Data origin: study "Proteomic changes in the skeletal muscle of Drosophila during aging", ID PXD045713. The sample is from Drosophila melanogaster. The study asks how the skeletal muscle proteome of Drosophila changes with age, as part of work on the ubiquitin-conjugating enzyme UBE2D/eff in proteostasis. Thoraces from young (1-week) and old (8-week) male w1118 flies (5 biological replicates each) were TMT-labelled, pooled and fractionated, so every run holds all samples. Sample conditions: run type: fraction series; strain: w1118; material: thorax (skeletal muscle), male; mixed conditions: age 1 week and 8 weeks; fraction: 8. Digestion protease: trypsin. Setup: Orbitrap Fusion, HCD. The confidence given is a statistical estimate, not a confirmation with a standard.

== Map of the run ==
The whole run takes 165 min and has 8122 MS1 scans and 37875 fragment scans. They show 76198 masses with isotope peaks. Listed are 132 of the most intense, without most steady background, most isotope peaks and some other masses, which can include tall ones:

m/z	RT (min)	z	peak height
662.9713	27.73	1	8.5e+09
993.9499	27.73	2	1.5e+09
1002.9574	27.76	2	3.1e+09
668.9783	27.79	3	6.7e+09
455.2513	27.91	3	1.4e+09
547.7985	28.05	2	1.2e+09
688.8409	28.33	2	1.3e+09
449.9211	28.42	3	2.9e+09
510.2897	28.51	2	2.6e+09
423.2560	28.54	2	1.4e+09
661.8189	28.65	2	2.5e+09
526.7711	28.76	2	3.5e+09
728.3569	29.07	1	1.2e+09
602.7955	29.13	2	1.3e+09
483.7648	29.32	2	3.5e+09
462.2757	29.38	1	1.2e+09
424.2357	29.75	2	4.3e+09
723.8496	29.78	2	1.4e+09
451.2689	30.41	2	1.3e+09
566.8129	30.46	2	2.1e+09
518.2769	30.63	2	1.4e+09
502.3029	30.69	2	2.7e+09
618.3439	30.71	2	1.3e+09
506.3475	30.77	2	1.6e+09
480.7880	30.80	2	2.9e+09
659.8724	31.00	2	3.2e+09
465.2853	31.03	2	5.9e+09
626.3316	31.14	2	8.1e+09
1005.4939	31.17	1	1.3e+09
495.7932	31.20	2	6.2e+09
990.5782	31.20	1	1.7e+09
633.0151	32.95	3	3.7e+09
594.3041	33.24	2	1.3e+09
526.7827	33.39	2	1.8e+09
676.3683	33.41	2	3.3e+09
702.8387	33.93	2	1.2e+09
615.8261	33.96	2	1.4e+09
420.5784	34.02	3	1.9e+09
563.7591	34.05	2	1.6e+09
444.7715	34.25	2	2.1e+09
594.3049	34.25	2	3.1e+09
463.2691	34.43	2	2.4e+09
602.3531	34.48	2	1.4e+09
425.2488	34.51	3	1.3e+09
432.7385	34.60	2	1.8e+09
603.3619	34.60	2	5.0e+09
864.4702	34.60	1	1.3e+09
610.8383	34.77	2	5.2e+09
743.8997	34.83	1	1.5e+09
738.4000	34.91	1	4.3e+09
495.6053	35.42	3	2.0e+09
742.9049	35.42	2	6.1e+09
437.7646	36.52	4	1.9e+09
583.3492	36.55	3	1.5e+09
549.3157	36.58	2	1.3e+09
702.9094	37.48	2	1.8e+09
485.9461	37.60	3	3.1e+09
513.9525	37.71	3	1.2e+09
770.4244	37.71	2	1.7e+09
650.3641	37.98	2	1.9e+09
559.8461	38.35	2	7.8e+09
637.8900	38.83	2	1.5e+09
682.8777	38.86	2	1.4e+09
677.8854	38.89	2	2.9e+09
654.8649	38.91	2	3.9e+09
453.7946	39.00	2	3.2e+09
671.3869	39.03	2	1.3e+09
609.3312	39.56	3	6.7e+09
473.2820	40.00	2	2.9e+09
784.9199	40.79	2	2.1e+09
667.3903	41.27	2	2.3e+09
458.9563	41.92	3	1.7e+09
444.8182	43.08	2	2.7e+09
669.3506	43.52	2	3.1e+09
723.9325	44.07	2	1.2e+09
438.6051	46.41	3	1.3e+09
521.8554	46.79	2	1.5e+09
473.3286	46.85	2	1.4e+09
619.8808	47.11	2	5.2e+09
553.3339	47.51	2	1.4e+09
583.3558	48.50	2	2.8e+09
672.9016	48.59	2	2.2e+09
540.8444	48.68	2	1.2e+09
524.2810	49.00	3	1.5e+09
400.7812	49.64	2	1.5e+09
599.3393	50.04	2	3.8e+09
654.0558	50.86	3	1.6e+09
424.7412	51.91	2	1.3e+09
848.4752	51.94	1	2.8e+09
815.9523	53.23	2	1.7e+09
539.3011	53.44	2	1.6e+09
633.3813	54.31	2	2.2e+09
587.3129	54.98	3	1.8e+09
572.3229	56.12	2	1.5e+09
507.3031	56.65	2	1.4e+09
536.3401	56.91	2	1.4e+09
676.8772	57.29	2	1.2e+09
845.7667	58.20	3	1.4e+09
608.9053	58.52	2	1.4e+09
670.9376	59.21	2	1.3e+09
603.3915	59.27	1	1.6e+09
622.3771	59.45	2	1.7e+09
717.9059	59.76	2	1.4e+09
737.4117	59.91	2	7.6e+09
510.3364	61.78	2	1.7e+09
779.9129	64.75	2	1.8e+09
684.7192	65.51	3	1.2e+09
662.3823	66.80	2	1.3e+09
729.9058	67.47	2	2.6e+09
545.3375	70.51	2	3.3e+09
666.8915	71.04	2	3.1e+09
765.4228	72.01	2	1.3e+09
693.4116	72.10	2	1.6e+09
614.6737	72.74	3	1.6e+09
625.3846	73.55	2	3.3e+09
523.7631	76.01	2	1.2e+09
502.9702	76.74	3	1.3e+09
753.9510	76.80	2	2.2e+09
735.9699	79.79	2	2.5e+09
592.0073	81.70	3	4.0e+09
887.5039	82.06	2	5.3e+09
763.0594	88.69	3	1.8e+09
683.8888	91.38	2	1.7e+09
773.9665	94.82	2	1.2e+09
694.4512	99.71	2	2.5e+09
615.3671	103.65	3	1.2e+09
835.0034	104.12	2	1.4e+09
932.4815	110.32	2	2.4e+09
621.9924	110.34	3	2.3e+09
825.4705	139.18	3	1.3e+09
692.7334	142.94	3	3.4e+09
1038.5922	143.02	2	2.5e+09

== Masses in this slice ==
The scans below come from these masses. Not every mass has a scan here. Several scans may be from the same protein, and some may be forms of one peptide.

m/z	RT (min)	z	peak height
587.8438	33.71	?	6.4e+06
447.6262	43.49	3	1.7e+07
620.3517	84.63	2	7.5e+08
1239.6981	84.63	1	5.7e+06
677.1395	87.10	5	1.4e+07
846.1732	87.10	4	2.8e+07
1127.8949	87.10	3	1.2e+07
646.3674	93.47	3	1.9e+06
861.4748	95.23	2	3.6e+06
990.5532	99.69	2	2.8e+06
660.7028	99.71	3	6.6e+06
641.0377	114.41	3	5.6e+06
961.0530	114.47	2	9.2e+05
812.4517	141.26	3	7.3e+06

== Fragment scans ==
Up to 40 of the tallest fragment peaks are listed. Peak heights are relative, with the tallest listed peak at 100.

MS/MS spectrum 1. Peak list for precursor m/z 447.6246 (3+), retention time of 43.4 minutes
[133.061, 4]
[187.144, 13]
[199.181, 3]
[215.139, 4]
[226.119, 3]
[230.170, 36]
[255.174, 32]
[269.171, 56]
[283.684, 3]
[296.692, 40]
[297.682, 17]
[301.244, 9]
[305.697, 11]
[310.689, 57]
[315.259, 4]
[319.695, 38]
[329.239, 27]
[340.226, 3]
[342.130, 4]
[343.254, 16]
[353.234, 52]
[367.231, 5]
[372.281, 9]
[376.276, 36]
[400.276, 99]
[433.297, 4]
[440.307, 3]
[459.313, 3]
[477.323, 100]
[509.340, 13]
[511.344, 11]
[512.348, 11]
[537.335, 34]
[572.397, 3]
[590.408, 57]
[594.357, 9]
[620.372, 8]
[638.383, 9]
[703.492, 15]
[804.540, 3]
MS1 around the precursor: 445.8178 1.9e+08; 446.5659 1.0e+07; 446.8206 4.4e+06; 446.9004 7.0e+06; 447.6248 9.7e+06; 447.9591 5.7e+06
Peptide: (+229.16)-VAHTLITK(+229.16)
Probability correct: 0.90
Identified fragments:
- 376.276: y1+
- 477.323: y2+
- 590.408: y3+
- 703.492: y4+
- 804.540: y5+
- 329.239: b1+
- 400.276: b2+
- 537.335: b3+
- 269.171: b3++
- 638.383: b4+
- 319.695: b4++
- 459.313: y2-H2O+
- 572.397: y3-H2O+
- 620.372: b4-H2O+
- 310.689: b4-H2O++
- 367.231: b5-H2O++
- 301.244: a1+
- 372.281: a2+
- 509.340: a3+
- 187.144: TL-CO internal
- 215.139: TL internal
- 230.170: intact tag

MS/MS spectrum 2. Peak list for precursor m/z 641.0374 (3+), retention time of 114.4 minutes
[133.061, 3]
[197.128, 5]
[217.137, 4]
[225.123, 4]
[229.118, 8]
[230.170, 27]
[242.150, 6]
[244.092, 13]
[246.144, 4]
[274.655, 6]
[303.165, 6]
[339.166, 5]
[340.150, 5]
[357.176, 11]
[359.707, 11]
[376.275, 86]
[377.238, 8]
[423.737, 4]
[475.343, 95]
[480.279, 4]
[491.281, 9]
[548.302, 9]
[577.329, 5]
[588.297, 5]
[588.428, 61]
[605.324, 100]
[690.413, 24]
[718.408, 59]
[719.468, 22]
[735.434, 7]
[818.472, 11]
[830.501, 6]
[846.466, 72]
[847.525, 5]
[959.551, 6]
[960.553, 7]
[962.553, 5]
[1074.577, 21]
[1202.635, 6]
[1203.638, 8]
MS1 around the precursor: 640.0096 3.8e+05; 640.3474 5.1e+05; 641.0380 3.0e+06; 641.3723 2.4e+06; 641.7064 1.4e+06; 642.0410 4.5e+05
Peptide: (+229.16)-FNGGLQLDQMLVK(+229.16)
Probability correct: 0.99
Identified fragments:
- 376.275: y1+
- 475.343: y2+
- 588.428: y3+
- 719.468: y4+
- 847.525: y5+
- 962.553: y6+
- 377.238: b1+
- 491.281: b2+
- 548.302: b3+
- 605.324: b4+
- 718.408: b5+
- 846.466: b6+
- 959.551: b7+
- 1074.577: b8+
- 1202.635: b9+
- 830.501: y5-NH3+
- 588.297: b4-NH3+
- 577.329: a4+
- 690.413: a5+
- 818.472: a6+
- 229.118: LD internal
- 242.150: LQ internal
- 244.092: DQ internal
- 357.176: QLD internal
- 230.170: intact tag
- 960.553: b7+ 13C
- 1203.638: b9+ 13C

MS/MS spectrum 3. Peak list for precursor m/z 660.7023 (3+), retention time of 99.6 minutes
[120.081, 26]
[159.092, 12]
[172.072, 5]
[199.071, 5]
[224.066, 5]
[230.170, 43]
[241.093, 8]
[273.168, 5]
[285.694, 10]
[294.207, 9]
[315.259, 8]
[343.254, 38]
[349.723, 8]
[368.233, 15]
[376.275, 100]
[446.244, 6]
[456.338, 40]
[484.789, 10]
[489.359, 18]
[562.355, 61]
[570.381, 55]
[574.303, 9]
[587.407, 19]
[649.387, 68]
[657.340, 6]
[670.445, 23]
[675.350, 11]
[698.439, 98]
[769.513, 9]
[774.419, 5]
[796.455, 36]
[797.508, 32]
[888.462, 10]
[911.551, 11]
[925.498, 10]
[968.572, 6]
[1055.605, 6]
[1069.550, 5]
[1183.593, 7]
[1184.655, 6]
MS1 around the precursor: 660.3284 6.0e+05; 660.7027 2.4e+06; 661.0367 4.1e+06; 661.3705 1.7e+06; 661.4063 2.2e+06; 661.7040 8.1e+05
Peptide: (+229.16)-LLNQVNGSEFSWK(+229.16)
Probability correct: 0.99
Identified fragments:
- 376.275: y1+
- 562.355: y2+
- 649.387: y3+
- 796.455: y4+
- 925.498: y5+
- 1069.550: y7+
- 1183.593: y8+
- 343.254: b1+
- 456.338: b2+
- 570.381: b3+
- 698.439: b4+
- 797.508: b5+
- 911.551: b6+
- 968.572: b7+
- 1055.605: b8+
- 1184.655: b9+
- 273.168: y2-NH3++
- 315.259: a1+
- 670.445: a4+
- 769.513: a5+
- 172.072: NG internal
- 120.081: imm(F)
- 159.092: imm(W)
- 230.170: intact tag

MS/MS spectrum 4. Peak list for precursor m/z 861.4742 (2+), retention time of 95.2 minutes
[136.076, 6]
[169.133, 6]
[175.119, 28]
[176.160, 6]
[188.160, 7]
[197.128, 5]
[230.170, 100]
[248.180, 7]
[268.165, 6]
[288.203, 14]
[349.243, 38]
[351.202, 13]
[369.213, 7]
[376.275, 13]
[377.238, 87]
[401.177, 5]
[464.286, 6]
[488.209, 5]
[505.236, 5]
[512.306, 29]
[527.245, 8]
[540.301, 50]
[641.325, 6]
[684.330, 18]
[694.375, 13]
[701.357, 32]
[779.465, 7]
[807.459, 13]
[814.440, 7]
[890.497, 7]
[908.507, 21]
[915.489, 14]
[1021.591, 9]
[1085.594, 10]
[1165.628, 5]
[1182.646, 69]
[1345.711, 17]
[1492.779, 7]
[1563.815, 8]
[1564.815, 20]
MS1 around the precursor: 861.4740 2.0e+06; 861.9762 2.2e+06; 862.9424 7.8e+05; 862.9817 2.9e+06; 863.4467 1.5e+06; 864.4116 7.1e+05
Peptide: (+229.16)-FYPGITIPVSNER
Probability correct: 0.99
Identified fragments:
- 175.119: y1+
- 505.236: y4+
- 701.357: y6+
- 814.440: y7+
- 915.489: y8+
- 1085.594: y10+
- 1182.646: y11+
- 1345.711: y12+
- 377.238: b1+
- 540.301: b2+
- 694.375: b4+
- 807.459: b5+
- 908.507: b6+
- 1021.591: b7+
- 401.177: y3-NH3+
- 488.209: y4-NH3+
- 684.330: y6-NH3+
- 1165.628: y11-NH3+
- 890.497: b6-H2O+
- 349.243: a1+
- 512.306: a2+
- 779.465: a5+
- 169.133: PV-CO internal
- 197.128: PV internal
- 268.165: PGI internal
- 369.213: PGIT internal
- 527.245: PVSNE internal
- 136.076: imm(Y)
- 230.170: intact tag

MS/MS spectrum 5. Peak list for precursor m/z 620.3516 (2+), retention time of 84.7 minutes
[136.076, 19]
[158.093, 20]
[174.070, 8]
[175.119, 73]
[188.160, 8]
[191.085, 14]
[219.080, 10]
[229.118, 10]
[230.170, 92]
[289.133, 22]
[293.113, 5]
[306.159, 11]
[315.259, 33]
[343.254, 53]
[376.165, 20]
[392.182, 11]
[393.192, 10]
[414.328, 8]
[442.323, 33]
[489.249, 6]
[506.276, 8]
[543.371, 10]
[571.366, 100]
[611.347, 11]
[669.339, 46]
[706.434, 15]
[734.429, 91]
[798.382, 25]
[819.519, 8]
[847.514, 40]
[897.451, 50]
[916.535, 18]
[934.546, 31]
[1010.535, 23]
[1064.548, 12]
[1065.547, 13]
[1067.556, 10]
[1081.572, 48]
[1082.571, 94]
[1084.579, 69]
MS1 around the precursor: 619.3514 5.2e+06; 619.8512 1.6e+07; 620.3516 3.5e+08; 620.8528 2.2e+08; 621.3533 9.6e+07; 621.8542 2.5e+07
Peptide: (+229.16)-LVEYLSMR
Probability correct: 0.99
Identified fragments:
- 175.119: y1+
- 306.159: y2+
- 393.192: y3+
- 506.276: y4+
- 669.339: y5+
- 798.382: y6+
- 897.451: y7+
- 343.254: b1+
- 442.323: b2+
- 571.366: b3+
- 734.429: b4+
- 847.514: b5+
- 934.546: b6+
- 158.093: y1-NH3+
- 289.133: y2-NH3+
- 376.165: y3-NH3+
- 489.249: y4-NH3+
- 916.535: b6-H2O+
- 315.259: a1+
- 414.328: a2+
- 543.371: a3+
- 706.434: a4+
- 819.519: a5+
- 611.347: p-H2O++
- 191.085: SM-CO internal
- 219.080: SM internal
- 229.118: VE internal
- 293.113: EY internal
- 392.182: VEY internal
- 136.076: imm(Y)
- 230.170: intact tag

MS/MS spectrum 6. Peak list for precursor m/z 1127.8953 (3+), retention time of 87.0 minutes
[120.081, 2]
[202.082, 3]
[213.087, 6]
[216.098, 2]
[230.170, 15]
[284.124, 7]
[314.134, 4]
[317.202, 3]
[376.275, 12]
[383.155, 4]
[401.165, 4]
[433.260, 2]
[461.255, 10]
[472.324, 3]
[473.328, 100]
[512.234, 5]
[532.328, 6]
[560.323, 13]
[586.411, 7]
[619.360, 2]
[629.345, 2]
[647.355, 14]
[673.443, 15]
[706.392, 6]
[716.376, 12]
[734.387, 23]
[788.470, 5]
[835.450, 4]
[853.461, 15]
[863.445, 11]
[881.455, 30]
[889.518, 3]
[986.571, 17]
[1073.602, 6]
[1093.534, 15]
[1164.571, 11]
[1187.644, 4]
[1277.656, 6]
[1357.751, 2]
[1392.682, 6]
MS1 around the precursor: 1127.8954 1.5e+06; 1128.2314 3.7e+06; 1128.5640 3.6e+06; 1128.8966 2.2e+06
Peptide: (+229.16)-SGSVSSFPDALDENNTSSGLNSPTDSLPK(+229.16)
Probability correct: 0.99
Identified fragments:
- 376.275: y1+
- 473.328: y2+
- 586.411: y3+
- 673.443: y4+
- 788.470: y5+
- 889.518: y6+
- 986.571: y7+
- 1073.602: y8+
- 1187.644: y9+
- 1357.751: y11+
- 317.202: b1+
- 461.255: b3+
- 560.323: b4+
- 647.355: b5+
- 734.387: b6+
- 881.455: b7+
- 1093.534: b9+
- 1164.571: b10+
- 1277.656: b11+
- 1392.682: b12+
- 629.345: b5-H2O+
- 716.376: b6-H2O+
- 863.445: b7-H2O+
- 433.260: a3+
- 532.328: a4+
- 619.360: a5+
- 706.392: a6+
- 853.461: a7+
- 202.082: NS internal
- 213.087: PD internal
- 216.098: NT internal
- 284.124: PDA internal
- 314.134: PTD internal
- 401.165: SPTD internal
- 512.234: PDALD internal
- 120.081: imm(F)
- 230.170: intact tag

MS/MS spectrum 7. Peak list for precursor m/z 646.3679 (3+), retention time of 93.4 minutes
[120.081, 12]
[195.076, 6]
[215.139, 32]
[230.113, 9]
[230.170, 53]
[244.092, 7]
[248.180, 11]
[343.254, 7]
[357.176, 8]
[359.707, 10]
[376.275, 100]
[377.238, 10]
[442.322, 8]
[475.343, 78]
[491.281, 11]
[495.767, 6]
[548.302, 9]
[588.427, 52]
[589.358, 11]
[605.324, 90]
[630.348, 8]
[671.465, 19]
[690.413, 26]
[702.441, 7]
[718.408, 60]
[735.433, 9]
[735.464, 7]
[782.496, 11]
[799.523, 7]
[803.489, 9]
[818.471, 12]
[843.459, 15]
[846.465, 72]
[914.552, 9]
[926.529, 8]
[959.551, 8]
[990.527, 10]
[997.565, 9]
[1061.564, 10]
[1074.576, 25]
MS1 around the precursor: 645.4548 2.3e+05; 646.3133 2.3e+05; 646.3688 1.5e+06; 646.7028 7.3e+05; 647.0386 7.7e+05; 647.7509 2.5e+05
Relative to scan 2, this peptide measures about 15.99 Da heavier. Shared peaks include scan 2's b4+, b5+, b6+, b7+, b8+, y1+, y2+ and y3+. Moved by the same mass: scan 2's y4+ to 735.464.
Peptide: (+229.16)-FNGGLQLDQM(+15.99)LVK(+229.16)
Probability correct: 0.99
Identified fragments:
- 376.275: y1+
- 475.343: y2+
- 588.427: y3+
- 735.464: y4+
- 377.238: b1+
- 491.281: b2+
- 548.302: b3+
- 605.324: b4+
- 718.408: b5+
- 846.465: b6+
- 959.551: b7+
- 1074.576: b8+
- 671.465: y4-CH4SO+
- 799.523: y5-CH4SO+
- 914.552: y6-CH4SO+
- 690.413: a5+
- 818.471: a6+
- 244.092: DQ internal
- 357.176: QLD internal
- 120.081: imm(F)
- 230.170: intact tag

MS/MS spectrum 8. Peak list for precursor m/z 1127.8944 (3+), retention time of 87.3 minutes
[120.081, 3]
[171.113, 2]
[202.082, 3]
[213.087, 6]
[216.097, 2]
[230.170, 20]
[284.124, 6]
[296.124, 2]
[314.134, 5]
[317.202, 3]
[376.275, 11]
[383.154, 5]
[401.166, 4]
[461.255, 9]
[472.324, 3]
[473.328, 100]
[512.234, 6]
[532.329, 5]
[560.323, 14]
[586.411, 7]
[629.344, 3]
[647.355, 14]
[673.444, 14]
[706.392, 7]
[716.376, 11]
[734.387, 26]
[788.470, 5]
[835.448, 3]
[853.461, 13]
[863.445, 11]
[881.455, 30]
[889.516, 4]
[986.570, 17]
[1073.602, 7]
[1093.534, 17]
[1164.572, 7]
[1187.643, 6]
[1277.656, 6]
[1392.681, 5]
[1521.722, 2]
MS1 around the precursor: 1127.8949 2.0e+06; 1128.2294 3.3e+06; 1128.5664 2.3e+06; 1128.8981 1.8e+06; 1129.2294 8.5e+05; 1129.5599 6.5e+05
The same precursor as scan 6 and at about the same time. Shared peaks include that scan's y2+, y3+, y4+, y5+, y6+, y7+, y8+ and y9+.
Peptide: (+229.16)-SGSVSSFPDALDENNTSSGLNSPTDSLPK(+229.16)
Probability correct: 0.99
Identified fragments:
- 376.275: y1+
- 473.328: y2+
- 586.411: y3+
- 673.444: y4+
- 788.470: y5+
- 889.516: y6+
- 986.570: y7+
- 1073.602: y8+
- 1187.643: y9+
- 317.202: b1+
- 461.255: b3+
- 560.323: b4+
- 647.355: b5+
- 734.387: b6+
- 881.455: b7+
- 1093.534: b9+
- 1164.572: b10+
- 1277.656: b11+
- 1392.681: b12+
- 1521.722: b13+
- 629.344: b5-H2O+
- 716.376: b6-H2O+
- 863.445: b7-H2O+
- 532.329: a4+
- 706.392: a6+
- 853.461: a7+
- 171.113: GL internal
- 202.082: NS internal
- 213.087: PD internal
- 216.097: NT internal
- 284.124: PDA internal
- 296.124: PTD-H2O internal
- 314.134: PTD internal
- 401.166: SPTD internal
- 512.234: PDALD internal
- 120.081: imm(F)
- 230.170: intact tag

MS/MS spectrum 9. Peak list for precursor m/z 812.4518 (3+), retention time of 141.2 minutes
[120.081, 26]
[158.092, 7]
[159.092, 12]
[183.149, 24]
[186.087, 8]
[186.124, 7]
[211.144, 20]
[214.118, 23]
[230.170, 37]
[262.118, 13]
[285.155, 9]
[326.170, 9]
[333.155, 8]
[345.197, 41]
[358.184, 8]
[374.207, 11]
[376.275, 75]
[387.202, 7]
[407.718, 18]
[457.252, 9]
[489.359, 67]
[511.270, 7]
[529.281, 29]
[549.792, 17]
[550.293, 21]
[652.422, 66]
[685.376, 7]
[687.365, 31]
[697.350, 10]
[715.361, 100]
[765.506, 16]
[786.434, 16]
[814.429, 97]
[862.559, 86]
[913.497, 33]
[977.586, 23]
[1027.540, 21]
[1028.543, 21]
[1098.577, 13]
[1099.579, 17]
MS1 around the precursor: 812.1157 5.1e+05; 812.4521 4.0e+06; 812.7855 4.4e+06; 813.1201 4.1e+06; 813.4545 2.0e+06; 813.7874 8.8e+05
Peptide: (+229.16)-DPSWVVNAFNVDPLYLK(+229.16)
Probability correct: 0.99
Identified fragments:
- 376.275: y1+
- 489.359: y2+
- 652.422: y3+
- 765.506: y4+
- 862.559: y5+
- 977.586: y6+
- 345.197: b1+
- 529.281: b3+
- 715.361: b4+
- 814.429: b5+
- 913.497: b6+
- 1027.540: b7+
- 1098.577: b8+
- 511.270: b3-H2O+
- 697.350: b4-H2O+
- 687.365: a4+
- 786.434: a5+
- 158.092: NA-CO internal
- 183.149: PL-CO internal
- 186.087: NA internal
- 186.124: VN-CO internal
- 211.144: PL internal
- 214.118: VN internal
- 262.118: FN internal
- 285.155: VNA internal
- 326.170: DPL internal
- 333.155: NAF internal
- 374.207: PLY internal
- 120.081: imm(F)
- 159.092: imm(W)
- 230.170: intact tag
- 1028.543: b7+ 13C
- 1099.579: b8+ 13C

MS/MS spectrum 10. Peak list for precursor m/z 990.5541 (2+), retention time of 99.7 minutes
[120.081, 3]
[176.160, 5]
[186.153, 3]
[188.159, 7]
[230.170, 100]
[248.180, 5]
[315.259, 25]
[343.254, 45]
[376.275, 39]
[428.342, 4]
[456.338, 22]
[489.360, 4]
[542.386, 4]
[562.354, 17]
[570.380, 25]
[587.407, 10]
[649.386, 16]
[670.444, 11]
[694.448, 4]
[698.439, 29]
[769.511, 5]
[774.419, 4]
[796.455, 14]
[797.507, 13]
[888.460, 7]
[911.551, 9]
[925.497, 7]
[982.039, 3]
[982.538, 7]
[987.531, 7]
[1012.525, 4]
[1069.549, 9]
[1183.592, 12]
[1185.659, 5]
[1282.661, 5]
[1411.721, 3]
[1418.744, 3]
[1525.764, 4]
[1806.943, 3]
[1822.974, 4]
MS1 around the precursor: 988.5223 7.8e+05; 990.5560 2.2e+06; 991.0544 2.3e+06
Same neutral mass as scan 3, in a different charge state and at about the same time. Recurring here: scan 3's b6+, y1+, y2+, y3+, y4+, y5+, y7+ and y8+.
Peptide: (+229.16)-LLNQVNGSEFSWK(+229.16)
Probability correct: 0.99
Identified fragments:
- 376.275: y1+
- 562.354: y2+
- 649.386: y3+
- 796.455: y4+
- 925.497: y5+
- 1012.525: y6+
- 1069.549: y7+
- 1183.592: y8+
- 1282.661: y9+
- 343.254: b1+
- 456.338: b2+
- 570.380: b3+
- 698.439: b4+
- 797.507: b5+
- 911.551: b6+
- 1418.744: b11+
- 315.259: a1+
- 428.342: a2+
- 542.386: a3+
- 670.444: a4+
- 769.511: a5+
- 982.039: p-NH3++
- 120.081: imm(F)
- 230.170: intact tag

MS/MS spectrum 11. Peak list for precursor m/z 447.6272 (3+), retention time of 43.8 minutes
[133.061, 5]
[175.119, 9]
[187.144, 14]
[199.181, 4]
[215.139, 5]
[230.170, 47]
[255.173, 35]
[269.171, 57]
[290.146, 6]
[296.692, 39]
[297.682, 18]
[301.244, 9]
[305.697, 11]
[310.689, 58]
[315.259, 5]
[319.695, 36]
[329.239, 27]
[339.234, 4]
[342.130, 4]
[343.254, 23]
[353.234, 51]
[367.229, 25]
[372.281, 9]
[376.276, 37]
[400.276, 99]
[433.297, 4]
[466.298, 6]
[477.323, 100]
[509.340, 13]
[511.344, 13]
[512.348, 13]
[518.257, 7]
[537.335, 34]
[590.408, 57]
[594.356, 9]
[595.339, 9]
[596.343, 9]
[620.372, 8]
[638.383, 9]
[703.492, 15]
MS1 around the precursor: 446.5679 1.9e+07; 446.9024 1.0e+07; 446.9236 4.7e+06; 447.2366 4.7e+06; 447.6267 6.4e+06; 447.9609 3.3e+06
Same precursor as scan 1 and at about the same time. Shared peaks include scan 1's b3+, b3++, b4+, b4++, y1+, y2+, y3+ and y4+.
Peptide: (+229.16)-VAHTLITK(+229.16)
Probability correct: 0.99
Identified fragments:
- 376.276: y1+
- 477.323: y2+
- 590.408: y3+
- 703.492: y4+
- 329.239: b1+
- 400.276: b2+
- 537.335: b3+
- 269.171: b3++
- 638.383: b4+
- 319.695: b4++
- 620.372: b4-H2O+
- 310.689: b4-H2O++
- 367.229: b5-H2O++
- 301.244: a1+
- 372.281: a2+
- 509.340: a3+
- 187.144: TL-CO internal
- 215.139: TL internal
- 230.170: intact tag

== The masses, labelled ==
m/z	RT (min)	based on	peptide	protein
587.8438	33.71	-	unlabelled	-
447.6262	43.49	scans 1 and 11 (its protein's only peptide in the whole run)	(+229.16)-VAHTLITK(+229.16)	Ykt6 (rests on one peptide)
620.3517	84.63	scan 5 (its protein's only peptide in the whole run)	(+229.16)-LVEYLSMR	Fer1HCH (rests on one peptide)
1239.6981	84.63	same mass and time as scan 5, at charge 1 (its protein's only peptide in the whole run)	(+229.16)-LVEYLSMR	Fer1HCH (rests on one peptide)
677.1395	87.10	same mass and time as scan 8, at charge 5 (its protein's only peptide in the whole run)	(+229.16)-SGSVSSFPDALDENNTSSGLNSPTDSLPK(+229.16)	Uncharacterized protein, isoform O (A0A0B4K897) (rests on one peptide)
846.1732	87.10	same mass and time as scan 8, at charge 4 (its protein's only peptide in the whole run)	(+229.16)-SGSVSSFPDALDENNTSSGLNSPTDSLPK(+229.16)	Uncharacterized protein, isoform O (A0A0B4K897) (rests on one peptide)
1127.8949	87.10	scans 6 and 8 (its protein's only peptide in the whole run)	(+229.16)-SGSVSSFPDALDENNTSSGLNSPTDSLPK(+229.16)	Uncharacterized protein, isoform O (A0A0B4K897) (rests on one peptide)
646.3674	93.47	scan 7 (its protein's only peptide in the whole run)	(+229.16)-FNGGLQLDQM(+15.99)LVK(+229.16)	RH63796p (Q8SXV8) (rests on one peptide)
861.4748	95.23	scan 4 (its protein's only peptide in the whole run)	(+229.16)-FYPGITIPVSNER	CG17528 (rests on one peptide)
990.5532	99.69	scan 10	(+229.16)-LLNQVNGSEFSWK(+229.16)	emb
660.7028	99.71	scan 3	(+229.16)-LLNQVNGSEFSWK(+229.16)	emb
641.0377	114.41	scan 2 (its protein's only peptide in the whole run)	(+229.16)-FNGGLQLDQMLVK(+229.16)	RH63796p (Q8SXV8) (rests on one peptide)
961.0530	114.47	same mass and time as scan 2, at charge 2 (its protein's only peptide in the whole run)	(+229.16)-FNGGLQLDQMLVK(+229.16)	RH63796p (Q8SXV8) (rests on one peptide)
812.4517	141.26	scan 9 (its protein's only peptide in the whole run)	(+229.16)-DPSWVVNAFNVDPLYLK(+229.16)	Ddc (rests on one peptide)